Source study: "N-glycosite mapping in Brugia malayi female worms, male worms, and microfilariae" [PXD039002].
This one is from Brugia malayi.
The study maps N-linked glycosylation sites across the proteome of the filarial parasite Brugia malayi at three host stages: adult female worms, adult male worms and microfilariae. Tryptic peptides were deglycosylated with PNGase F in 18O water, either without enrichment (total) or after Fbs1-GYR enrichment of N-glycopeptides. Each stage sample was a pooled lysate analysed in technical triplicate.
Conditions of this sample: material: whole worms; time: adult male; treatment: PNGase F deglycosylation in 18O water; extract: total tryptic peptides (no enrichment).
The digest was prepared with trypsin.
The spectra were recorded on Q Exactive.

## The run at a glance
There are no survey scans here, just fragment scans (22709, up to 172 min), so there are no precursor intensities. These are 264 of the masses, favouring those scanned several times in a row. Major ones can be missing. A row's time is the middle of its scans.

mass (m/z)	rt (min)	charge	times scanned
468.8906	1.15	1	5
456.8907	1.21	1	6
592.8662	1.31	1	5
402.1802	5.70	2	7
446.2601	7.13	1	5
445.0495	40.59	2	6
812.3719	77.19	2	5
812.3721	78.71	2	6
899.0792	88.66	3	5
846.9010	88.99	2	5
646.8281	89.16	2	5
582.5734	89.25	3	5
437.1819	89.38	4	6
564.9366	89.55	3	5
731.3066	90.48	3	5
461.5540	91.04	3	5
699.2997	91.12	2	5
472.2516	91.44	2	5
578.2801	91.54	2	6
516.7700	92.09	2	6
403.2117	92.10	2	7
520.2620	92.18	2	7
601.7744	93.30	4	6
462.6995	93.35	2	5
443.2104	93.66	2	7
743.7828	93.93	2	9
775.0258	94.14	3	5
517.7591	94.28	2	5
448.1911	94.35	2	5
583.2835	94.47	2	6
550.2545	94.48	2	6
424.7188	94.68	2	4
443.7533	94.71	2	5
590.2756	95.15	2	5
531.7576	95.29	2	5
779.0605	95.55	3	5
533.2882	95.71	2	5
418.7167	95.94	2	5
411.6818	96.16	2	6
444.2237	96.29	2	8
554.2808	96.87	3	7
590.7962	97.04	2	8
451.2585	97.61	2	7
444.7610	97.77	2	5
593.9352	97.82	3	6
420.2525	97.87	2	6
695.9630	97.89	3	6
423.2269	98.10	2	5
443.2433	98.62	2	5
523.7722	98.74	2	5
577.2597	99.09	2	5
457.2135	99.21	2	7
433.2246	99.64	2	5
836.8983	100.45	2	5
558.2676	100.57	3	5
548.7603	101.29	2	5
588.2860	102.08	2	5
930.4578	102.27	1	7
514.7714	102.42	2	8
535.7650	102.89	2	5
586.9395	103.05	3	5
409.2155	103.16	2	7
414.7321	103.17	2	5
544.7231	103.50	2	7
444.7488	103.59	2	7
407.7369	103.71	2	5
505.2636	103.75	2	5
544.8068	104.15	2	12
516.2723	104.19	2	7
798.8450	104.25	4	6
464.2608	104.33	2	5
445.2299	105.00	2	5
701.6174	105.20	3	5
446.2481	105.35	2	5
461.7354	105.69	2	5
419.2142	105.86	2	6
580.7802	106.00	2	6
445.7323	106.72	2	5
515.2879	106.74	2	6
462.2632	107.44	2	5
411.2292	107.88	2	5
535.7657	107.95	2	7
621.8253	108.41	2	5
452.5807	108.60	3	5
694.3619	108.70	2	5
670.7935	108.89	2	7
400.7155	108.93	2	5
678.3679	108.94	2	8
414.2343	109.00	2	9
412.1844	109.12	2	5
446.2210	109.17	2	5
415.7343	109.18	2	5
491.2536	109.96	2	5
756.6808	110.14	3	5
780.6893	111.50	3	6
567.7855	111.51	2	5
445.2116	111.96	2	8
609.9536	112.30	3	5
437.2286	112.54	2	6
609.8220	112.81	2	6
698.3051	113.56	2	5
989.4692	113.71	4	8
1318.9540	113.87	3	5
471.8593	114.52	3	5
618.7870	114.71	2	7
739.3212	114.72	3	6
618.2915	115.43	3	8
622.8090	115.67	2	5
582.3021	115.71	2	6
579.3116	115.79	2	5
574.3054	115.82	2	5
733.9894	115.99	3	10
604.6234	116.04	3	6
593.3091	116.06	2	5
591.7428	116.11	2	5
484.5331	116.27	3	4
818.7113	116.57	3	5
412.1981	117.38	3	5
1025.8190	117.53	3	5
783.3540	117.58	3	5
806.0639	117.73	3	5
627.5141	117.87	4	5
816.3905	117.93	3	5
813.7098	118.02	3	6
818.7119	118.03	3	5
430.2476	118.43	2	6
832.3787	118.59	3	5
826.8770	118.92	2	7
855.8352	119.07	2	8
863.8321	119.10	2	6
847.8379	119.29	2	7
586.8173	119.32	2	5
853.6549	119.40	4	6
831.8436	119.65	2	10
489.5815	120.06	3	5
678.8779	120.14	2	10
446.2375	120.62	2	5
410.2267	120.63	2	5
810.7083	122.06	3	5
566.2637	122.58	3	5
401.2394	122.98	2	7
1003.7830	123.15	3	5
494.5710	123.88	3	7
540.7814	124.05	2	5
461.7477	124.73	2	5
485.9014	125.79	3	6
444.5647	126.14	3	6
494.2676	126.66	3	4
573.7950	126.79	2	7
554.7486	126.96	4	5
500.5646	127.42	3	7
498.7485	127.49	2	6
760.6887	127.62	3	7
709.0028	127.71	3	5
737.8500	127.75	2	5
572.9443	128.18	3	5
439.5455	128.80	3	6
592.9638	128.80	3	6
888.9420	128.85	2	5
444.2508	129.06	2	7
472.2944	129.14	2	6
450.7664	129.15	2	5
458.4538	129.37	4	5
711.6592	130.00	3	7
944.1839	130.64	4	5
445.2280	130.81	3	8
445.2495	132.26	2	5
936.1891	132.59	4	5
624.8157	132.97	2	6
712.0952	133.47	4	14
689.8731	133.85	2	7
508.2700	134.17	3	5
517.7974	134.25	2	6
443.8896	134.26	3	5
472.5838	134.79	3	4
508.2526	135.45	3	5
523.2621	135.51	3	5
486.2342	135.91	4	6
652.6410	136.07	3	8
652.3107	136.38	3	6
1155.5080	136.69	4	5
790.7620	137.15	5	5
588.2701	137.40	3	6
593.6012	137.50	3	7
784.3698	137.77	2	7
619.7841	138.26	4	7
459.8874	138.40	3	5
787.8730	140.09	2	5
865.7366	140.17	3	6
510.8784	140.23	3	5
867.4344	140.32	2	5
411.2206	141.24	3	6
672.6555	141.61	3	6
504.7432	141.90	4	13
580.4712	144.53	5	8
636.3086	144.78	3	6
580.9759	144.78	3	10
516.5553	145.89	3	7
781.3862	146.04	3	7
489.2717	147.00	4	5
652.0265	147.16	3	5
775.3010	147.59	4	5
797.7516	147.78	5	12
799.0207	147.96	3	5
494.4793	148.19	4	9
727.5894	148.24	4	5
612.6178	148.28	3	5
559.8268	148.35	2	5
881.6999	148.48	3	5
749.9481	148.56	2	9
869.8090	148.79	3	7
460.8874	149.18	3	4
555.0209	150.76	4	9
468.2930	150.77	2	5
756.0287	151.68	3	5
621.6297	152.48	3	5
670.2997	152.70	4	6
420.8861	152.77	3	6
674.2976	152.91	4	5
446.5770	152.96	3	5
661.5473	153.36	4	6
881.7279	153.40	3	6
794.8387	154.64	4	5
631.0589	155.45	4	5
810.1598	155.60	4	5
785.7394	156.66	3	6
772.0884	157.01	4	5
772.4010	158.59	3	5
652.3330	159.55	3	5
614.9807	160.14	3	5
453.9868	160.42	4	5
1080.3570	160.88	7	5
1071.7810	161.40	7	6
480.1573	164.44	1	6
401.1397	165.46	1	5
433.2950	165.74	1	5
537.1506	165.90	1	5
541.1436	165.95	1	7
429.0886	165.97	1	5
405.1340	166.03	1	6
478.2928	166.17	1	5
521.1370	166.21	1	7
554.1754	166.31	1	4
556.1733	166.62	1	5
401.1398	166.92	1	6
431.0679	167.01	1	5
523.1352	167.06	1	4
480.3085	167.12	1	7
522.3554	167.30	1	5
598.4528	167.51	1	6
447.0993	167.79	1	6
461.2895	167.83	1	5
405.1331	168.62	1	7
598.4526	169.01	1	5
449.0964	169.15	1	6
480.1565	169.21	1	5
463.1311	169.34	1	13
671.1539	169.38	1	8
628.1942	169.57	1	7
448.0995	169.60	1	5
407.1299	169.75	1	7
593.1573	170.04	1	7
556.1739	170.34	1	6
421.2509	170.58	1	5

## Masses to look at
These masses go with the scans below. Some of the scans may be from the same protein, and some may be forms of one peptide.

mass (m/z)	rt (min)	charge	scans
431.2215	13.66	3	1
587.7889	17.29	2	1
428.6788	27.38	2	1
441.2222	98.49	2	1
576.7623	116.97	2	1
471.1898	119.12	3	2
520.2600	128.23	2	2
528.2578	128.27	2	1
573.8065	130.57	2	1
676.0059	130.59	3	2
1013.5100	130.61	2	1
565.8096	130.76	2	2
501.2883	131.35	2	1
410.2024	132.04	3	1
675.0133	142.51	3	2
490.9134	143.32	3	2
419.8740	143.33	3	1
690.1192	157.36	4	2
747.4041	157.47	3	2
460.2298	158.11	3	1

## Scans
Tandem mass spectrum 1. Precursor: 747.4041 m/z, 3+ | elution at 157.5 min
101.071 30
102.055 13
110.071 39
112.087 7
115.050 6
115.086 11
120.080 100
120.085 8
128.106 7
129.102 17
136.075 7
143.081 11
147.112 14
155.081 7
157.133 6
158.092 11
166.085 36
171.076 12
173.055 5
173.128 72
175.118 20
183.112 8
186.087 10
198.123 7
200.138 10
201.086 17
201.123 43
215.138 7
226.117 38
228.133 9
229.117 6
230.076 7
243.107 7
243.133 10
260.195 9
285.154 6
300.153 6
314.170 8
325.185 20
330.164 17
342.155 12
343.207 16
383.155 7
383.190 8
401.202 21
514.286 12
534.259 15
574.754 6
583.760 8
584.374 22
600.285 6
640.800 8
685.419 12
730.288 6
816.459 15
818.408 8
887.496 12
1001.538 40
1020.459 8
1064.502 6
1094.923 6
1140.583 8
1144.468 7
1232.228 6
Rank 1: TVEAIIEAANQVNAMTPQVIK
Posterior probability: 0.99
Alternatives: none
Assignments: 101.071 = immonium Q; 102.055 = immonium E; 129.102 = y1-H2O+; 147.112 = y1+; 173.128 = a2+; 183.112 = b2-H2O+; 201.123 = b2+; 260.195 = y2+; 285.154 = internal VNA; 300.153 = internal VEA; 314.170 = internal EAI; 325.185 = internal PQV; 330.164 = b3+; 383.190 = b4-H2O+; 401.202 = b4+; 514.286 = b5+; 584.374 = y5+; 685.419 = y6+; 816.459 = y7+; 887.496 = y8+; 1001.538 = y9+; 1140.583 = b11+

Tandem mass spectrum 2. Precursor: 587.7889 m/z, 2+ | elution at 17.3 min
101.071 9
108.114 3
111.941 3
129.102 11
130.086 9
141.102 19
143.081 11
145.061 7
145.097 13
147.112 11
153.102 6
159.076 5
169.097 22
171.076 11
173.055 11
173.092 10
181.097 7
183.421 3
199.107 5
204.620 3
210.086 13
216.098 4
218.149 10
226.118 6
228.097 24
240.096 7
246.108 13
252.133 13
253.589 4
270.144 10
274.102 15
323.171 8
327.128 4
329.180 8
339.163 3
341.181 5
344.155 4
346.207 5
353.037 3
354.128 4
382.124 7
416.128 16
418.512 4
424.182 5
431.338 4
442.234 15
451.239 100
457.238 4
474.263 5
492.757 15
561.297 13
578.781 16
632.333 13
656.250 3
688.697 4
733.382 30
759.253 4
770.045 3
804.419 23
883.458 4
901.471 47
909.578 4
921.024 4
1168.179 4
Rank 1: DGTPATASQQAK
Posterior probability: 0.99
Alternatives: none
Assignments: 101.071 = immonium Q; 129.102 = y1-H2O+; 130.086 = y1-NH3+; 141.102 = internal PA-CO; 145.061 = a2+; 145.097 = internal AT-CO; 147.112 = y1+; 159.076 = internal GT; 169.097 = internal PA; 173.055 = b2+; 173.092 = internal AT; 181.097 = internal TP-H2O; 199.107 = internal TP; 216.098 = internal SQ; 218.149 = y2+; 246.108 = a3+; 252.133 = internal TPA-H2O; 270.144 = internal TPA; 274.102 = b3+; 329.180 = y3-NH3+; 341.181 = internal PATA; 344.155 = internal SQQ; 346.207 = y3+; 424.182 = b5-H2O+; 442.234 = y9-H2O++; 451.239 = y9++; 457.238 = y4-NH3+; 474.263 = y4+; 492.757 = y10-H2O++; 561.297 = y5+; 578.781 = precursor-H2O++; 632.333 = y6+; 733.382 = y7+; 804.419 = y8+; 883.458 = y9-H2O+; 901.471 = y9+

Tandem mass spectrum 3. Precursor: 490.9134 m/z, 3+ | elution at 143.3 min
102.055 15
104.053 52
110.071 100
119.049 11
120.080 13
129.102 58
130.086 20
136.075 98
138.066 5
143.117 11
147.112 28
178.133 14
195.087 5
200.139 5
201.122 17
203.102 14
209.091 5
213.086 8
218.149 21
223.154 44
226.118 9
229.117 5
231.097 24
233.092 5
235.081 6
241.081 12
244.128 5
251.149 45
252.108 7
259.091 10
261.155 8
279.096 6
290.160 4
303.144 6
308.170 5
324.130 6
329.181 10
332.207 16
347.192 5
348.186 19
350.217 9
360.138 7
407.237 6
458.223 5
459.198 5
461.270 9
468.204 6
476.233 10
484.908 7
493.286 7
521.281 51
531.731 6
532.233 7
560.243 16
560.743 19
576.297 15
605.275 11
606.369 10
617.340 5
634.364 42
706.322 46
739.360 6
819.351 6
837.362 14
Rank 1: HLVGNIMTEEEAK
Posterior probability: 0.99
Alternatives: none
Assignments: 102.055 = immonium E; 104.053 = immonium M; 110.071 = immonium H; 129.102 = y1-H2O+; 130.086 = y1-NH3+; 147.112 = y1+; 200.139 = y2-H2O+; 201.122 = y2-NH3+; 203.102 = internal TE-CO; 213.086 = internal TE-H2O; 218.149 = y2+; 223.154 = a2+; 231.097 = internal TE; 241.081 = internal EE-H2O; 251.149 = b2+; 259.091 = internal EE; 303.144 = y5++; 329.181 = y3-H2O+; 332.207 = b3-H2O+; 347.192 = y3+; 350.217 = b3+; 360.138 = internal TEE; 407.237 = b4+; 458.223 = y4-H2O+; 476.233 = y4+; 484.908 = precursor-H2O+++; 493.286 = a5+; 521.281 = b5+; 605.275 = y5+; 606.369 = a6+; 617.340 = b6-NH3+; 634.364 = b6+; 706.322 = y6+; 819.351 = y7-H2O+; 837.362 = y7+
Another precursor seems to contribute: GIHGEHSESAGGVYDISNK (4+), giving 261.155 = y2+; 308.170 = b3+; 348.186 = y3+; 461.270 = y4+; 576.297 = y5+; 739.360 = y6+

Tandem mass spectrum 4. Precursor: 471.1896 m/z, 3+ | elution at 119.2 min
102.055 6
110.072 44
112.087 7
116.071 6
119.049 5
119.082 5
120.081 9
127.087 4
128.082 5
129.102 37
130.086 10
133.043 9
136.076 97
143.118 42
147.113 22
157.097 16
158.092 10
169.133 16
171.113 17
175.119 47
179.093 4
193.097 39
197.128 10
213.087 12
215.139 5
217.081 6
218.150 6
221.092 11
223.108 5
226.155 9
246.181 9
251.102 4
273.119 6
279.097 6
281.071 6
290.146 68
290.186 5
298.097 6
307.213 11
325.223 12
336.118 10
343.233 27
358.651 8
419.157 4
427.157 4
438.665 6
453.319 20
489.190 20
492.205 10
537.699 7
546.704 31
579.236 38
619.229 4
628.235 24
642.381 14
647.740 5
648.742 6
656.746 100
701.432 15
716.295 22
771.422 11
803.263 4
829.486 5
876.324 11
Rank 1: VGYDTC(cam)HSSDDR
Posterior probability: 0.99
Alternatives: none
Assignments: 110.072 = immonium H; 112.087 = immonium R-NH3; 129.102 = a2+; 133.043 = immonium C(cam); 136.076 = immonium Y; 157.097 = b2+; 158.092 = y1-NH3+; 175.119 = y1+; 193.097 = internal GY-CO; 217.081 = internal DT; 221.092 = internal GY; 251.102 = internal YD-CO; 273.119 = y2-NH3+; 279.097 = internal YD; 290.146 = y2+; 298.097 = internal C(cam)H; 336.118 = internal GYD; 358.651 = y6++; 419.157 = y10+++; 427.157 = internal HSSD; 438.665 = y7++; 489.190 = y8++; 492.205 = y4+; 537.699 = y9-H2O++; 546.704 = y9++; 579.236 = y5+; 619.229 = b11++; 628.235 = y10++; 647.740 = y11-H2O++; 656.746 = y11++; 716.295 = y6+; 876.324 = y7+

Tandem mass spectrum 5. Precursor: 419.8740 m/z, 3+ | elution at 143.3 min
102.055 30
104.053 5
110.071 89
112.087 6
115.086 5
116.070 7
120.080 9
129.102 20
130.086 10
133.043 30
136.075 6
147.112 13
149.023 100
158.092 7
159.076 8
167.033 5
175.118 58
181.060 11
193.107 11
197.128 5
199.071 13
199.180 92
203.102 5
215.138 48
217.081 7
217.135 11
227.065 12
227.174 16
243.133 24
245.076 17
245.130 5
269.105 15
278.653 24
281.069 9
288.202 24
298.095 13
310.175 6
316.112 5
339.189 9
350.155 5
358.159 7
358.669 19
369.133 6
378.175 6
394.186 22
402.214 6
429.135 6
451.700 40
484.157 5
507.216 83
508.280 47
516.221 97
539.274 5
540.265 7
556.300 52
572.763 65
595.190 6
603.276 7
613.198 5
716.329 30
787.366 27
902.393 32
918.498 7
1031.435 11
Rank 1: LLEDAC(cam)HMLR
Posterior probability: 0.99
Alternatives: none
Assignments: 102.055 = immonium E; 104.053 = immonium M; 110.071 = immonium H; 112.087 = immonium R-NH3; 133.043 = immonium C(cam); 158.092 = y1-NH3+; 175.118 = y1+; 199.180 = a2+; 215.138 = internal LE-CO; 217.081 = internal ED-CO; 217.135 = internal ML-CO; 227.065 = internal ED-H2O; 227.174 = b2+; 243.133 = internal LE; 245.076 = internal ED; 245.130 = internal ML; 269.105 = internal HM; 278.653 = y4++; 288.202 = y2+; 298.095 = internal C(cam)H; 316.112 = internal EDA; 350.155 = y5-NH3++; 358.159 = internal LED; 358.669 = y5++; 369.133 = internal AC(cam)H; 394.186 = y6++; 402.214 = y3-NH3+; 429.135 = internal C(cam)HM; 451.700 = y7++; 484.157 = internal DAC(cam)H; 507.216 = y8-H2O++; 516.221 = y8++; 539.274 = y4-NH3+; 556.300 = y4+; 572.763 = y9++; 716.329 = y5+; 787.366 = y6+; 902.393 = y7+; 1031.435 = y8+

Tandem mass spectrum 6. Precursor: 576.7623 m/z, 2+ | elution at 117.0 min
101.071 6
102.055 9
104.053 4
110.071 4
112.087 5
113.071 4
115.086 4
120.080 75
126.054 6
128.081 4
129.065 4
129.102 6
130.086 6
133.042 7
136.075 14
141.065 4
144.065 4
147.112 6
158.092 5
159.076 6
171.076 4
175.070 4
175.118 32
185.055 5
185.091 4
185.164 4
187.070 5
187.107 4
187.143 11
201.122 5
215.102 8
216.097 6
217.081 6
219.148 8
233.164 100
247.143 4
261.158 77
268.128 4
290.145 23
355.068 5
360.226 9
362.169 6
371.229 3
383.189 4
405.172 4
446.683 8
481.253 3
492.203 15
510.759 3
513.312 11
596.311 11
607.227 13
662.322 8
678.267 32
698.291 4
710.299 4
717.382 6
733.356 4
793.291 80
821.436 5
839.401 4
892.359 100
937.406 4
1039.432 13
Rank 1: LFVDADSDDR
Posterior probability: 0.99
Alternatives: none
Assignments: 112.087 = immonium R-NH3; 120.080 = immonium F; 158.092 = y1-NH3+; 159.076 = internal DA-CO; 175.118 = y1+; 187.070 = internal DA; 187.107 = internal VD-CO; 215.102 = internal VD; 219.148 = internal FV-CO; 233.164 = a2+; 247.143 = internal FV; 261.158 = b2+; 290.145 = y2+; 360.226 = b3+; 362.169 = internal FVD; 405.172 = y3+; 446.683 = y8++; 492.203 = y4+; 607.227 = y5+; 678.267 = y6+; 793.291 = y7+; 892.359 = y8+; 1039.432 = y9+

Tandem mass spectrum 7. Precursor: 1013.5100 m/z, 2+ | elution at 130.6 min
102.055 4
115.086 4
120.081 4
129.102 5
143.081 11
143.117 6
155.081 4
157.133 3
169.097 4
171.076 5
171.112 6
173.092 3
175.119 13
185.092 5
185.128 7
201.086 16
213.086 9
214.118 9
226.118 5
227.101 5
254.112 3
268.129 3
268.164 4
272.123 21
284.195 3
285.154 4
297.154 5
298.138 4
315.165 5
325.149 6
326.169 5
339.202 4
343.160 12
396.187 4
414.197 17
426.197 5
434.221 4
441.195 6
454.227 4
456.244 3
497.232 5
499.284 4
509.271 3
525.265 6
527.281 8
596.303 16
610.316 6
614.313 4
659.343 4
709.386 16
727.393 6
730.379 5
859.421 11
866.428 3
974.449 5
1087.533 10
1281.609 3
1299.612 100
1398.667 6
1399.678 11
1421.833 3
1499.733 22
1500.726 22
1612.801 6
Rank 1: AEAAAITVPDIDEAGNAIER
Posterior probability: 0.99
Alternatives: none
Assignments: 102.055 = immonium E; 115.086 = internal AA-CO; 143.081 = internal AA; 157.133 = internal AI-CO; 173.092 = a2+; 175.119 = y1+; 185.092 = internal PD-CO; 185.128 = internal AI; 201.086 = b2+; 213.086 = internal PD; 214.118 = internal AAA; 254.112 = b3-H2O+; 272.123 = b3+; 315.165 = a4+; 325.149 = b4-H2O+; 326.169 = internal PDI; 343.160 = b4+; 396.187 = b5-H2O+; 414.197 = b5+; 441.195 = internal PDID; 499.284 = a6+; 509.271 = b6-H2O+; 527.281 = b6+; 610.316 = b7-H2O+; 659.343 = y6+; 709.386 = b8-H2O+; 727.393 = b8+; 730.379 = y7+; 859.421 = y8+; 974.449 = y9+; 1087.533 = y10+; 1281.609 = y12-H2O+; 1299.612 = y12+; 1398.667 = y13+; 1399.678 = y13+ iso1; 1499.733 = y14+; 1500.726 = y14+ iso1; 1612.801 = y15+

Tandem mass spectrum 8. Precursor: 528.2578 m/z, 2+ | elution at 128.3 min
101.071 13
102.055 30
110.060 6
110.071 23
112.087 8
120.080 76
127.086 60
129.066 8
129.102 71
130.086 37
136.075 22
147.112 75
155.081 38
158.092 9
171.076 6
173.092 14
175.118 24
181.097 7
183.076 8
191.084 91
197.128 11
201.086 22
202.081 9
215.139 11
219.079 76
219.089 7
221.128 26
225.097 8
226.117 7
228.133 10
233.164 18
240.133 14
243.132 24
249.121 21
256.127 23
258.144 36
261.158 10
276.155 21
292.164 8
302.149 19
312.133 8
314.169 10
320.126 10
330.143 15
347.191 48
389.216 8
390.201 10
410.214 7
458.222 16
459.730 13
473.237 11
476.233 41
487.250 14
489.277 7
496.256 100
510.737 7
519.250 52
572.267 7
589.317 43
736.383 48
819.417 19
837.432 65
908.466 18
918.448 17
Rank 1: M(ox)ATFLEAEK
Posterior probability: 0.99
Alternatives: none
Assignments: 102.055 = immonium E; 120.080 = immonium F; 129.102 = y1-H2O+; 130.086 = y1-NH3+; 147.112 = y1+; 155.081 = b2-CH4SO+; 173.092 = internal AT; 183.076 = internal EA-H2O; 191.084 = a2+; 201.086 = internal EA; 215.139 = internal LE-CO; 219.079 = b2+; 221.128 = internal TF-CO; 233.164 = internal FL-CO; 243.132 = internal LE; 249.121 = internal TF; 256.127 = b3-CH4SO+; 258.144 = y2-H2O+; 261.158 = internal FL; 276.155 = y2+; 314.169 = internal LEA; 320.126 = b3+; 347.191 = y3+; 390.201 = internal FLE; 410.214 = y7-H2O++; 458.222 = y4-H2O+; 476.233 = y4+; 496.256 = precursor-CH4SO++; 519.250 = precursor-H2O++; 589.317 = y5+; 736.383 = y6+; 819.417 = y7-H2O+; 837.432 = y7+; 908.466 = y8+

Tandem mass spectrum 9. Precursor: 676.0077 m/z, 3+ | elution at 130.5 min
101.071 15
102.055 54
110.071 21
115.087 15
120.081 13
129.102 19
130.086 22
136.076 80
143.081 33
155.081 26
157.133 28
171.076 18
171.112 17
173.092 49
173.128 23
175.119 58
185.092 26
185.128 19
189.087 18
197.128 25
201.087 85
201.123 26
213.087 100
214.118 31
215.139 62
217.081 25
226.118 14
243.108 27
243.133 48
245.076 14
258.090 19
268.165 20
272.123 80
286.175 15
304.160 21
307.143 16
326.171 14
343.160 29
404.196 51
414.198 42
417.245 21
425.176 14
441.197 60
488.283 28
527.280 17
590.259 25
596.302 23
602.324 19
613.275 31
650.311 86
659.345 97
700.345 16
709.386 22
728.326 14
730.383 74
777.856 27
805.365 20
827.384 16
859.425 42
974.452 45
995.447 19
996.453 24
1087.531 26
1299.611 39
The same neutral mass as scan 7, in a different charge state and at about the same time. Recurring here: scan 7's b6+, y1+, y6+, y7+, y8+, y9+, y10+ and y12+.
Rank 1: AEAAAITVPDIDEAGNAIER
Posterior probability: 0.99
Alternatives: none
Assignments: 102.055 = immonium E; 115.087 = internal AA-CO; 143.081 = internal AA; 157.133 = internal AI-CO; 173.092 = a2+; 173.128 = internal TV-CO; 175.119 = y1+; 185.092 = internal PD-CO; 185.128 = internal AI; 197.128 = internal VP; 201.087 = b2+; 201.123 = internal TV; 213.087 = internal PD; 214.118 = internal AAA; 215.139 = internal IT; 217.081 = internal DE-CO; 243.108 = internal AGN; 243.133 = internal IE; 245.076 = internal DE; 268.165 = internal AIT-H2O; 272.123 = b3+; 286.175 = internal AIT; 304.160 = y2+; 326.171 = internal PDI; 343.160 = b4+; 414.198 = b5+; 417.245 = y3+; 441.197 = internal PDID; 488.283 = y4+; 527.280 = b6+; 602.324 = y5+; 650.311 = y12++; 659.345 = y6+; 709.386 = b8-H2O+; 730.383 = y7+; 859.425 = y8+; 974.452 = y9+; 1087.531 = y10+; 1299.611 = y12+

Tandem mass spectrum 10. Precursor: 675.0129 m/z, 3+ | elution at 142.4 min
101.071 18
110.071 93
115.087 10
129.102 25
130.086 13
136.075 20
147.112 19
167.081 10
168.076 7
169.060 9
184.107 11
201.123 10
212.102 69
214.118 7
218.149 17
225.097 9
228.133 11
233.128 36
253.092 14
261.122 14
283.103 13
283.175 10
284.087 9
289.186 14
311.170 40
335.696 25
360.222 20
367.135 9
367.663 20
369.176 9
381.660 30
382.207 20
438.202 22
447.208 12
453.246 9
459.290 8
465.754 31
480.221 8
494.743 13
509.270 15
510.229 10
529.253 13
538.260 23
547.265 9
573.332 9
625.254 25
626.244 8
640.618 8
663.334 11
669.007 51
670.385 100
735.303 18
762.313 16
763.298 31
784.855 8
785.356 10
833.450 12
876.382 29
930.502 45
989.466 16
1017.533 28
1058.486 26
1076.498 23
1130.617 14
Rank 1: QGDLNDHLLSPYPNVAAAK
Posterior probability: 0.99
Alternatives: none
Assignments: 101.071 = a1+; 110.071 = immonium H; 129.102 = y1-H2O+; 130.086 = y1-NH3+; 136.075 = immonium Y; 147.112 = y1+; 168.076 = b2-H2O+; 169.060 = b2-NH3+; 184.107 = internal PN-CO; 201.123 = y2-NH3+; 212.102 = internal PN; 214.118 = internal NV; 218.149 = y2+; 225.097 = internal DH-CO; 228.133 = internal LN; 233.128 = internal PY-CO; 253.092 = internal DH; 261.122 = internal PY; 283.103 = b3-H2O+; 284.087 = b3-NH3+; 289.186 = y3+; 311.170 = internal PNV; 335.696 = y7++; 360.222 = y4+; 367.135 = internal NDH; 381.660 = b7-H2O++; 382.207 = internal PNVA; 438.202 = b8-H2O++; 447.208 = b8++; 453.246 = internal PNVAA; 459.290 = y5+; 465.754 = y9++; 480.221 = internal LNDH; 494.743 = b9-H2O++; 509.270 = y10++; 510.229 = b5-H2O+; 538.260 = b10-H2O++; 547.265 = b10++; 573.332 = y6+; 625.254 = b6-H2O+; 626.244 = b6-NH3+; 669.007 = precursor-H2O+++; 670.385 = y7+; 762.313 = b7-H2O+; 763.298 = b7-NH3+; 833.450 = y8+; 876.382 = b8-NH3+; 930.502 = y9+; 989.466 = b9-NH3+; 1017.533 = y10+; 1076.498 = b10-NH3+; 1130.617 = y11+

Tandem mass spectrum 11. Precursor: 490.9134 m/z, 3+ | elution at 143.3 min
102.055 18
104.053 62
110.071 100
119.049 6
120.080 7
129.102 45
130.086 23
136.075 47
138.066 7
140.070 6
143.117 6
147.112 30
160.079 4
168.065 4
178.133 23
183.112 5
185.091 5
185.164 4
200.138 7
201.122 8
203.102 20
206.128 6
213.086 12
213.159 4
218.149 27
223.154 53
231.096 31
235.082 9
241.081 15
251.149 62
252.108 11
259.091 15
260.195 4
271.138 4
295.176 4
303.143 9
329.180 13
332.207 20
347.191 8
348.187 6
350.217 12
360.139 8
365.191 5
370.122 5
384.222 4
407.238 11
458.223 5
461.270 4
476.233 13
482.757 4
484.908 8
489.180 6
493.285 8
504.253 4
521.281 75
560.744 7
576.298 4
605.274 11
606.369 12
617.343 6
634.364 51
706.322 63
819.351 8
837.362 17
Same precursor as scan 3 and at about the same time. Recurring here: scan 3's y1+, y2+, y3+, y4+, y5+, y5++, y6+ and y7+.
Rank 1: HLVGNIMTEEEAK
Posterior probability: 0.99
Alternatives: none
Assignments: 102.055 = immonium E; 104.053 = immonium M; 110.071 = immonium H; 129.102 = y1-H2O+; 130.086 = y1-NH3+; 147.112 = y1+; 185.164 = internal LV-CO; 200.138 = y2-H2O+; 201.122 = y2-NH3+; 203.102 = internal TE-CO; 213.086 = internal TE-H2O; 213.159 = internal LV; 218.149 = y2+; 223.154 = a2+; 231.096 = internal TE; 241.081 = internal EE-H2O; 251.149 = b2+; 259.091 = internal EE; 271.138 = internal VGN; 303.143 = y5++; 329.180 = y3-H2O+; 332.207 = b3-H2O+; 347.191 = y3+; 350.217 = b3+; 360.139 = internal TEE; 384.222 = internal LVGN; 407.238 = b4+; 458.223 = y4-H2O+; 476.233 = y4+; 484.908 = precursor-H2O+++; 489.180 = internal TEEE; 493.285 = a5+; 504.253 = b5-NH3+; 521.281 = b5+; 605.274 = y5+; 606.369 = a6+; 617.343 = b6-NH3+; 634.364 = b6+; 706.322 = y6+; 819.351 = y7-H2O+; 837.362 = y7+
Another precursor seems to contribute: GIHGEHSESAGGVYDISNK (4+), giving 348.187 = y3+; 365.191 = b4+; 461.270 = y4+; 576.298 = y5+

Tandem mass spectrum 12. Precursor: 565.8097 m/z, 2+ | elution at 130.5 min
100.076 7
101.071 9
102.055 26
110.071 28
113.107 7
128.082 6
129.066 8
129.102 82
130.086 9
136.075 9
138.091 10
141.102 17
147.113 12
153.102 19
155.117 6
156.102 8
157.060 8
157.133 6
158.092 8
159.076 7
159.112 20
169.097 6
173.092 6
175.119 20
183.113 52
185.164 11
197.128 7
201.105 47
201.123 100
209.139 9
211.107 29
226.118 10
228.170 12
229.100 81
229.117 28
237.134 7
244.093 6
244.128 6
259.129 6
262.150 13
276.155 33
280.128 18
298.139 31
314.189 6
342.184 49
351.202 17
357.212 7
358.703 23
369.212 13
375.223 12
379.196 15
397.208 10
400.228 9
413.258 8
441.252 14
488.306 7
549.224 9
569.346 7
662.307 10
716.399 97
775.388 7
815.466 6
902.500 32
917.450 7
Rank 1: EVSVPMIVKE
Posterior probability: 0.99
Alternatives: none
Assignments: 102.055 = a1+; 201.123 = a2+; 211.107 = b2-H2O+; 229.117 = b2+; 259.129 = y2-NH3+; 276.155 = y2+; 298.139 = b3-H2O+; 342.184 = internal PMI; 357.212 = y3-H2O+; 358.703 = y6++; 375.223 = y3+; 397.208 = b4-H2O+; 441.252 = internal VPMI; 488.306 = y4+; 569.346 = internal PMIVK; 716.399 = y6+; 815.466 = y7+; 902.500 = y8+

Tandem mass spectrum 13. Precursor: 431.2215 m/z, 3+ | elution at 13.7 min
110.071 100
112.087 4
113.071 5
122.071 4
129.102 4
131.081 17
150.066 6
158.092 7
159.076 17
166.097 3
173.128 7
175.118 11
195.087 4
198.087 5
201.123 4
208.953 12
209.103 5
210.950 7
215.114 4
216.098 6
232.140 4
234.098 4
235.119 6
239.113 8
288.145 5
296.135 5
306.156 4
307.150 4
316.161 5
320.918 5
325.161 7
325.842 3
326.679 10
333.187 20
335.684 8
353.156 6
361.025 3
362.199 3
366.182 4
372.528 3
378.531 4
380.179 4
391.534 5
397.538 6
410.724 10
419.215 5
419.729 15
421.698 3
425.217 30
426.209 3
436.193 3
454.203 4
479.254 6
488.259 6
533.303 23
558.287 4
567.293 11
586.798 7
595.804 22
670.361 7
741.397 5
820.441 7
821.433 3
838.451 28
Rank 1: TGGTHPAHTVTGR
Posterior probability: 0.99
Alternatives: none
Assignments: 110.071 = immonium H; 112.087 = immonium R-NH3; 131.081 = a2+; 158.092 = y1-NH3+; 159.076 = b2+; 173.128 = internal TV-CO; 175.118 = y1+; 198.087 = b3-H2O+; 201.123 = internal TV; 209.103 = internal AH; 215.114 = y2-NH3+; 216.098 = b3+; 232.140 = y2+; 235.119 = internal HP; 239.113 = internal TH; 296.135 = internal GTH; 306.156 = internal HPA; 316.161 = y3-NH3+; 326.679 = y6-H2O++; 333.187 = y3+; 335.684 = y6++; 353.156 = internal GGTH; 362.199 = y7-H2O++; 378.531 = y11+++; 380.179 = b8++; 397.538 = y12+++; 410.724 = y8-H2O++; 419.729 = y8++; 421.698 = b9-H2O++; 425.217 = precursor-H2O+++; 426.209 = a5+; 436.193 = b5-H2O+; 454.203 = b5+; 479.254 = y9-H2O++; 488.259 = y9++; 533.303 = y5+; 558.287 = y11-H2O++; 567.293 = y11++; 586.798 = y12-H2O++; 595.804 = y12++; 670.361 = y6+; 741.397 = y7+; 820.441 = y8-H2O+; 838.451 = y8+

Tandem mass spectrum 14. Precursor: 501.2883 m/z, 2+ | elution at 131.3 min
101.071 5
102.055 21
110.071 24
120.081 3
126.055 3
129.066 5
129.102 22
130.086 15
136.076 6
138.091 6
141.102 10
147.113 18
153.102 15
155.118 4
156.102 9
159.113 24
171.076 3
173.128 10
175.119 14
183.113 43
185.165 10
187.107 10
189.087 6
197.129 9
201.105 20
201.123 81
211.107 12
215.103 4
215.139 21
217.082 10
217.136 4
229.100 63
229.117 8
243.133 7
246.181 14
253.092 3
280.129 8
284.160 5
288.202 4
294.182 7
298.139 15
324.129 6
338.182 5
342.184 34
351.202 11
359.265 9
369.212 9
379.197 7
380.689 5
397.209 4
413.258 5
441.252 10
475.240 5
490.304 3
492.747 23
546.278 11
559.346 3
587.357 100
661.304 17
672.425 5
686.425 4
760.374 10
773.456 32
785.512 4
Relative to scan 12, the neutral mass is about 129.04 Da lighter. The peaks in common include that scan's b2+. Shifted by that mass, divided by the ion's charge: scan 12's y2+ to 147.113 (y1+ here), y3+ to 246.181 (y2+ here), y4+ to 359.265 (y3+ here), y6+ to 587.357 (y5+ here), y6++ to 294.182 (y5++ here).
Rank 1: EVSVPMIVK
Posterior probability: 0.99
Alternatives: none
Assignments: 102.055 = a1+; 129.102 = y1-H2O+; 130.086 = y1-NH3+; 147.113 = y1+; 201.123 = a2+; 211.107 = b2-H2O+; 229.117 = b2+; 246.181 = y2+; 284.160 = internal SVP; 294.182 = y5++; 298.139 = b3-H2O+; 342.184 = internal PMI; 359.265 = y3+; 397.209 = b4-H2O+; 441.252 = internal VPMI; 490.304 = y4+; 587.357 = y5+; 686.425 = y6+; 773.456 = y7+

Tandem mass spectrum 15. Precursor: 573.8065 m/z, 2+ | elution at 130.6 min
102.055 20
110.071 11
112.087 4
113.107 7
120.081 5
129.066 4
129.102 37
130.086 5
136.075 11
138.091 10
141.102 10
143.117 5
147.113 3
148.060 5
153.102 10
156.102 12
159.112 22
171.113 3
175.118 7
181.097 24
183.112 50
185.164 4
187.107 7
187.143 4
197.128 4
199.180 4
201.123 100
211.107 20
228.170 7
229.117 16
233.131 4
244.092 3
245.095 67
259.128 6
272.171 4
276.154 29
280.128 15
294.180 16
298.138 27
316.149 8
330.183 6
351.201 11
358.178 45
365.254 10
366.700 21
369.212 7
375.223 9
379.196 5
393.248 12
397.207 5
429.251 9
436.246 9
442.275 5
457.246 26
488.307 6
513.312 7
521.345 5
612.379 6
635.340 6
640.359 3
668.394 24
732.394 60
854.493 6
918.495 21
Against scan 12, this peptide measures about 15.99 Da heavier. Shared peaks include scan 12's b2+, y2+, y3+ and y4+. Moved by the same mass, divided by the ion's charge: that scan's y6+ to 732.394, y6++ to 366.700, y8+ to 918.495.
Rank 1: EVSVPM(ox)IVKE
Posterior probability: 0.99
Alternatives: none
Assignments: 102.055 = a1+; 148.060 = y1+; 201.123 = a2+; 211.107 = b2-H2O+; 229.117 = b2+; 259.128 = y2-NH3+; 276.154 = y2+; 298.138 = b3-H2O+; 316.149 = b3+; 358.178 = internal PM(ox)I; 366.700 = y6++; 375.223 = y3+; 397.207 = b4-H2O+; 457.246 = internal VPM(ox)I; 488.307 = y4+; 635.340 = y5+; 668.394 = y6-CH4SO+; 732.394 = y6+; 854.493 = y8-CH4SO+; 918.495 = y8+

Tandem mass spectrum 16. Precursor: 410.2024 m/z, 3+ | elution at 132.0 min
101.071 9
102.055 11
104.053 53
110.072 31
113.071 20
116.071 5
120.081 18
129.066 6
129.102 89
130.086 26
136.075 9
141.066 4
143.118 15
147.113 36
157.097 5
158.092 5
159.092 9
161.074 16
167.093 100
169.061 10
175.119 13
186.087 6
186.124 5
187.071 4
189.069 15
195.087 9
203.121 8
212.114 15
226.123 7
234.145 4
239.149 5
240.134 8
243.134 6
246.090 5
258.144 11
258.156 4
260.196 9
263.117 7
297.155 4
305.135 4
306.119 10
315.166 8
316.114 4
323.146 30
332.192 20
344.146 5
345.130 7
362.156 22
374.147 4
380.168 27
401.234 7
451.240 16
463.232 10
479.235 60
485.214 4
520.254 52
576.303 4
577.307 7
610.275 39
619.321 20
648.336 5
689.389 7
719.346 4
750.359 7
Rank 1: no peptide assigned

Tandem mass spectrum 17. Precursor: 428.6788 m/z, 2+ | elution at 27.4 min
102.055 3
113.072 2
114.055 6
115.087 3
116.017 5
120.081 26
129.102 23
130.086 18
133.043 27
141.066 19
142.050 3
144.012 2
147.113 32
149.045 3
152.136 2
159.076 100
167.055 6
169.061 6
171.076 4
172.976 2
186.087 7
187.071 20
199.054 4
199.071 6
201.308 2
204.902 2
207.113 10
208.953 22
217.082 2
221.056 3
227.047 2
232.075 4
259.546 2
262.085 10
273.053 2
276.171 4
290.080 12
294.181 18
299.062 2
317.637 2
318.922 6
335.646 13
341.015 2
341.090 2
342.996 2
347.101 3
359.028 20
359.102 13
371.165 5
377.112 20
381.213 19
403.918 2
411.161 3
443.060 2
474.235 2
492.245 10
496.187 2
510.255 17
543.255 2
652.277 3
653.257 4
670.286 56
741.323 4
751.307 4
Rank 1: DAC(cam)ESFK
Posterior probability: 0.99
Alternatives: none
Assignments: 102.055 = immonium E; 120.081 = immonium F; 129.102 = y1-H2O+; 130.086 = y1-NH3+; 133.043 = immonium C(cam); 147.113 = y1+; 159.076 = a2+; 169.061 = b2-H2O+; 187.071 = b2+; 199.071 = internal ES-H2O; 217.082 = internal ES; 232.075 = internal AC(cam); 262.085 = internal C(cam)E-CO; 276.171 = y2-H2O+; 290.080 = internal C(cam)E; 294.181 = y2+; 335.646 = y5++; 347.101 = b3+; 359.102 = internal C(cam)ES-H2O; 371.165 = y6++; 377.112 = internal C(cam)ES; 381.213 = y3+; 492.245 = y4-H2O+; 510.255 = y4+; 652.277 = y5-H2O+; 653.257 = y5-NH3+; 670.286 = y5+; 741.323 = y6+

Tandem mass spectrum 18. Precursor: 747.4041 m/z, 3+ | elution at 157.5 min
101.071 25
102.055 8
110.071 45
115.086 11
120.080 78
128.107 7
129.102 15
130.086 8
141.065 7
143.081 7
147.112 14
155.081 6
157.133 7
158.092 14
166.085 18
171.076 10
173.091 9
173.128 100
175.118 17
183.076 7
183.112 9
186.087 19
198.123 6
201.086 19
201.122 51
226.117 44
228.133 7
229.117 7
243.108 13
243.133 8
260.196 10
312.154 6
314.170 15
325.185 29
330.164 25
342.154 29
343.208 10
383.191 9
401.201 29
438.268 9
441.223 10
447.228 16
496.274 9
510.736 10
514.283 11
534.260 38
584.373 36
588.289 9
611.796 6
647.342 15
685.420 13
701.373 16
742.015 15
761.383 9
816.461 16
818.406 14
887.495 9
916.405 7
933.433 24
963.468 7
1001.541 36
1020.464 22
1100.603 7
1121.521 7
The same precursor as scan 1 and at about the same time. Shared peaks include that scan's b5+, y1+, y2+, y5+, y6+, y7+, y8+ and y9+.
Rank 1: TVEAIIEAANQVNAMTPQVIK
Posterior probability: 0.99
Alternatives: none
Assignments: 101.071 = immonium Q; 102.055 = immonium E; 129.102 = y1-H2O+; 130.086 = y1-NH3+; 147.112 = y1+; 173.128 = a2+; 183.112 = b2-H2O+; 201.122 = b2+; 260.196 = y2+; 312.154 = b3-H2O+; 314.170 = internal EAI; 325.185 = internal PQV; 330.164 = b3+; 383.191 = b4-H2O+; 401.201 = b4+; 438.268 = internal PQVI; 496.274 = b5-H2O+; 514.283 = b5+; 584.373 = y5+; 685.420 = y6+; 816.461 = y7+; 887.495 = y8+; 1001.541 = y9+; 1100.603 = y10+

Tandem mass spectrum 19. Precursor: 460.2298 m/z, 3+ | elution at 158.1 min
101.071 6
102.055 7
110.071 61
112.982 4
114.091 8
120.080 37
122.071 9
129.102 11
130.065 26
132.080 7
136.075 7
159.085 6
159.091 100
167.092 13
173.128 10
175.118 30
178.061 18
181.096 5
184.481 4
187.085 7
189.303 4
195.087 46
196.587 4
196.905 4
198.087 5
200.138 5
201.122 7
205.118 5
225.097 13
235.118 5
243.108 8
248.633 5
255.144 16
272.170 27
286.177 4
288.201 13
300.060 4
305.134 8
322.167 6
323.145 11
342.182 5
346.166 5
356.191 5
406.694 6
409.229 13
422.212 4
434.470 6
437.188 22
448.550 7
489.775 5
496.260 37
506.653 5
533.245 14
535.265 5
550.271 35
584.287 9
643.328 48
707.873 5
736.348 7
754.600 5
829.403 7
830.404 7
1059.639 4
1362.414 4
Rank 1: GHQNLWFSHPR
Posterior probability: 0.99
Alternatives: none
Assignments: 101.071 = immonium Q; 110.071 = immonium H; 120.080 = immonium F; 159.091 = immonium W; 167.092 = a2+; 175.118 = y1+; 195.087 = b2+; 205.118 = y3++; 225.097 = internal SH; 235.118 = internal HP; 243.108 = internal QN; 248.633 = y4++; 255.144 = y2-NH3+; 272.170 = y2+; 305.134 = b3-H2O+; 322.167 = y5++; 323.145 = b3+; 356.191 = internal QNL; 406.694 = y6-NH3++; 409.229 = y3+; 437.188 = b4+; 496.260 = y4+; 533.245 = b5-NH3+; 550.271 = b5+; 584.287 = y9-NH3++; 643.328 = y5+; 736.348 = b6+; 829.403 = y6+; 830.404 = y6+ iso1

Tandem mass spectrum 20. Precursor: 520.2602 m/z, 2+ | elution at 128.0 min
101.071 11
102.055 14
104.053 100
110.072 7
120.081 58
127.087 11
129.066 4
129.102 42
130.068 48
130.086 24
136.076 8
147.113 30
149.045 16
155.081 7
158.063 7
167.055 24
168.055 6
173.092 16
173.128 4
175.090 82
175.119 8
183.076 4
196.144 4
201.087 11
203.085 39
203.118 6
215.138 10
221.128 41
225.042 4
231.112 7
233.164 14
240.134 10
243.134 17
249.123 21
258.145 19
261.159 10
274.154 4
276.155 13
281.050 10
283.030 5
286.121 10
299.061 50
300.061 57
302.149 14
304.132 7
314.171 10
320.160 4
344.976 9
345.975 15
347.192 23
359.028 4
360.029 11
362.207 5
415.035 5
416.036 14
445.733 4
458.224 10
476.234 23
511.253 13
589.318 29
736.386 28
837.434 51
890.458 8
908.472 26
Compared with scan 8, this peptide measures about 16.00 Da lighter. Recurring here: that scan's y1+, y2+, y3+, y4+, y5+, y6+, y7+ and y8+. Moved by the same mass: scan 8's b2+ to 203.085, b3+ to 304.132.
Rank 1: MATFLEAEK
Posterior probability: 0.99
Alternatives: none
Assignments: 102.055 = immonium E; 104.053 = immonium M; 120.081 = immonium F; 129.102 = y1-H2O+; 130.086 = y1-NH3+; 147.113 = y1+; 155.081 = internal AT-H2O; 173.092 = internal AT; 175.090 = a2+; 183.076 = internal EA-H2O; 201.087 = internal EA; 203.085 = b2+; 215.138 = internal LE-CO; 221.128 = internal TF-CO; 231.112 = internal TF-H2O; 233.164 = internal FL-CO; 243.134 = internal LE; 249.123 = internal TF; 258.145 = y2-H2O+; 261.159 = internal FL; 276.155 = y2+; 286.121 = b3-H2O+; 302.149 = internal ATF-H2O; 304.132 = b3+; 314.171 = internal LEA; 320.160 = internal ATF; 347.192 = y3+; 362.207 = internal TFL; 445.733 = y8-H2O++; 458.224 = y4-H2O+; 476.234 = y4+; 511.253 = precursor-H2O++; 589.318 = y5+; 736.386 = y6+; 837.434 = y7+; 890.458 = y8-H2O+; 908.472 = y8+

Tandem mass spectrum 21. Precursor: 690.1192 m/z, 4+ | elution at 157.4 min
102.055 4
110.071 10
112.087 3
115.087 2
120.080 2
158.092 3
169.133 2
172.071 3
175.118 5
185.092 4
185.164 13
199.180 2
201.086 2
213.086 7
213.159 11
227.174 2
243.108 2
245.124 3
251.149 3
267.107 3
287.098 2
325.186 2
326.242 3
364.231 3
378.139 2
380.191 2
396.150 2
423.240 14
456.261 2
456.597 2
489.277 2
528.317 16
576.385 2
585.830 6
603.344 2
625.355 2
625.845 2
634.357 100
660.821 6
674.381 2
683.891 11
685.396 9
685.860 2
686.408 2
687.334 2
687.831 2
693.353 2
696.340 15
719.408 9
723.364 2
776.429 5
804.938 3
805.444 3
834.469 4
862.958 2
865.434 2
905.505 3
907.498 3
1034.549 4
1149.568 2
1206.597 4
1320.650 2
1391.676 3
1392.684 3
Rank 1: LVILHEEAEDGNAVPDLTRPVGAVSR
Posterior probability: 0.99
Alternatives: none
Assignments: 102.055 = immonium E; 110.071 = immonium H; 112.087 = immonium R-NH3; 158.092 = y1-NH3+; 172.071 = internal GN; 175.118 = y1+; 185.092 = internal PD-CO; 185.164 = a2+; 199.180 = internal IL-CO; 201.086 = internal EA; 213.086 = internal PD; 213.159 = b2+; 227.174 = internal IL; 243.108 = internal GNA; 245.124 = y2-NH3+; 251.149 = internal LH; 267.107 = internal HE; 287.098 = internal DGN; 325.186 = internal PVGA; 326.242 = b3+; 364.231 = internal ILH; 378.139 = internal HEE-H2O; 380.191 = internal LHE; 396.150 = internal HEE; 423.240 = y12+++; 456.261 = y13+++; 456.597 = y13+++ iso1; 489.277 = y5+; 528.317 = y10++; 576.385 = b5+; 585.830 = y11++; 625.355 = y12-H2O++; 625.845 = y12-NH3++; 634.357 = y12++; 660.821 = b12++; 683.891 = y13++; 685.396 = y7+; 685.860 = precursor-NH3++++; 687.334 = b13-H2O++; 687.831 = b13-NH3++; 696.340 = b13++; 719.408 = y14++; 776.429 = y15++; 804.938 = y16++; 805.444 = y16++ iso1; 834.469 = b7+; 905.505 = b8+; 1034.549 = b9+; 1149.568 = b10+; 1206.597 = b11+; 1391.676 = b13+; 1392.684 = b13+ iso1

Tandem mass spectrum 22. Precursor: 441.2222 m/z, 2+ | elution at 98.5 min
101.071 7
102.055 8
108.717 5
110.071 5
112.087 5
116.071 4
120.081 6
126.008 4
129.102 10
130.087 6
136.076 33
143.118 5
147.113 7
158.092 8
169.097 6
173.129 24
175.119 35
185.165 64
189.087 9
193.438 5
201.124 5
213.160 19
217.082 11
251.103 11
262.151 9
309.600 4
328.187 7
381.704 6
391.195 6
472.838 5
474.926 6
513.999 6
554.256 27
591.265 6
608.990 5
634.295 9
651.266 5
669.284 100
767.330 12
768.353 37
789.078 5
Rank 1: IVDYSER
Posterior probability: 0.99
Alternatives: none
Assignments: 102.055 = immonium E; 112.087 = immonium R-NH3; 136.076 = immonium Y; 158.092 = y1-NH3+; 175.119 = y1+; 185.165 = a2+; 189.087 = internal SE-CO; 213.160 = b2+; 217.082 = internal SE; 251.103 = internal YS; 328.187 = b3+; 391.195 = y3+; 554.256 = y4+; 669.284 = y5+; 768.353 = y6+

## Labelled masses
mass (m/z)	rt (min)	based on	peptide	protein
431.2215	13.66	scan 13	TGGTHPAHTVTGR	Vinculin (Q17162)
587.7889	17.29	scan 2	DGTPATASQQAK	bma-cyc-1
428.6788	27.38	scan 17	DAC(cam)ESFK	Bm9285 (A0A1U7F3C2)
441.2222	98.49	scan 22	IVDYSER	Vinculin (Q17162)
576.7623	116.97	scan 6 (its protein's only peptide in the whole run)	LFVDADSDDR	Uridine kinase (A0A0K0J2G2) (rests on one peptide)
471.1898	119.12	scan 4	VGYDTC(cam)HSSDDR	Vinculin (Q17162)
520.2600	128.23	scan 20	MATFLEAEK	Bm9285 (A0A1U7F3C2)
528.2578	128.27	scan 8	M(ox)ATFLEAEK	Bm9285 (A0A1U7F3C2)
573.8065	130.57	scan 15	EVSVPM(ox)IVKE	D-lactate dehydratase (A0A0H5S602)
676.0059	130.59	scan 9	AEAAAITVPDIDEAGNAIER	bma-cyc-1
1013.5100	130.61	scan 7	AEAAAITVPDIDEAGNAIER	bma-cyc-1
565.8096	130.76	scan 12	EVSVPMIVKE	D-lactate dehydratase (A0A0H5S602)
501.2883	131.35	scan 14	EVSVPMIVK	D-lactate dehydratase (A0A0H5S602)
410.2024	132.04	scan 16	not assigned	-
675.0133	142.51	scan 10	QGDLNDHLLSPYPNVAAAK	bma-cyc-1
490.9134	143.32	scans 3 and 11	HLVGNIMTEEEAK	bma-cyc-1
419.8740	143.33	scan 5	LLEDAC(cam)HMLR	Vinculin (Q17162)
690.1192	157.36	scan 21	LVILHEEAEDGNAVPDLTRPVGAVSR	a variant or close relative of Vinculin (Q17162)
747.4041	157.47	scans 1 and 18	TVEAIIEAANQVNAMTPQVIK	Vinculin (Q17162)
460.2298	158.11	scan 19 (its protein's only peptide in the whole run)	GHQNLWFSHPR	Bma-rps-29 (rests on one peptide)

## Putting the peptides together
- Scans 1, 4, 5, 13, 18, 21 and 22: 6 peptides of Vinculin (Q17162) or of its close relatives.
- Scans 2, 3, 7, 9, 10 and 11: 4 peptides of BMA-CYC-1 (bma-cyc-1, A0A0K0IZY1). These scans cover residues 103-154 and 225-236 of its 303 residues.
- Scans 8, 17 and 20: 2 peptides of Bm9285 (Bm9285, A0A1U7F3C2). These scans cover residues 115-123 and 232-238 of its 279 residues.
- Scans 12, 14 and 15: 2 peptides of D-lactate dehydratase (Bm1804, A0A0H5S602). These scans cover residues 212-221 of its 221 residues.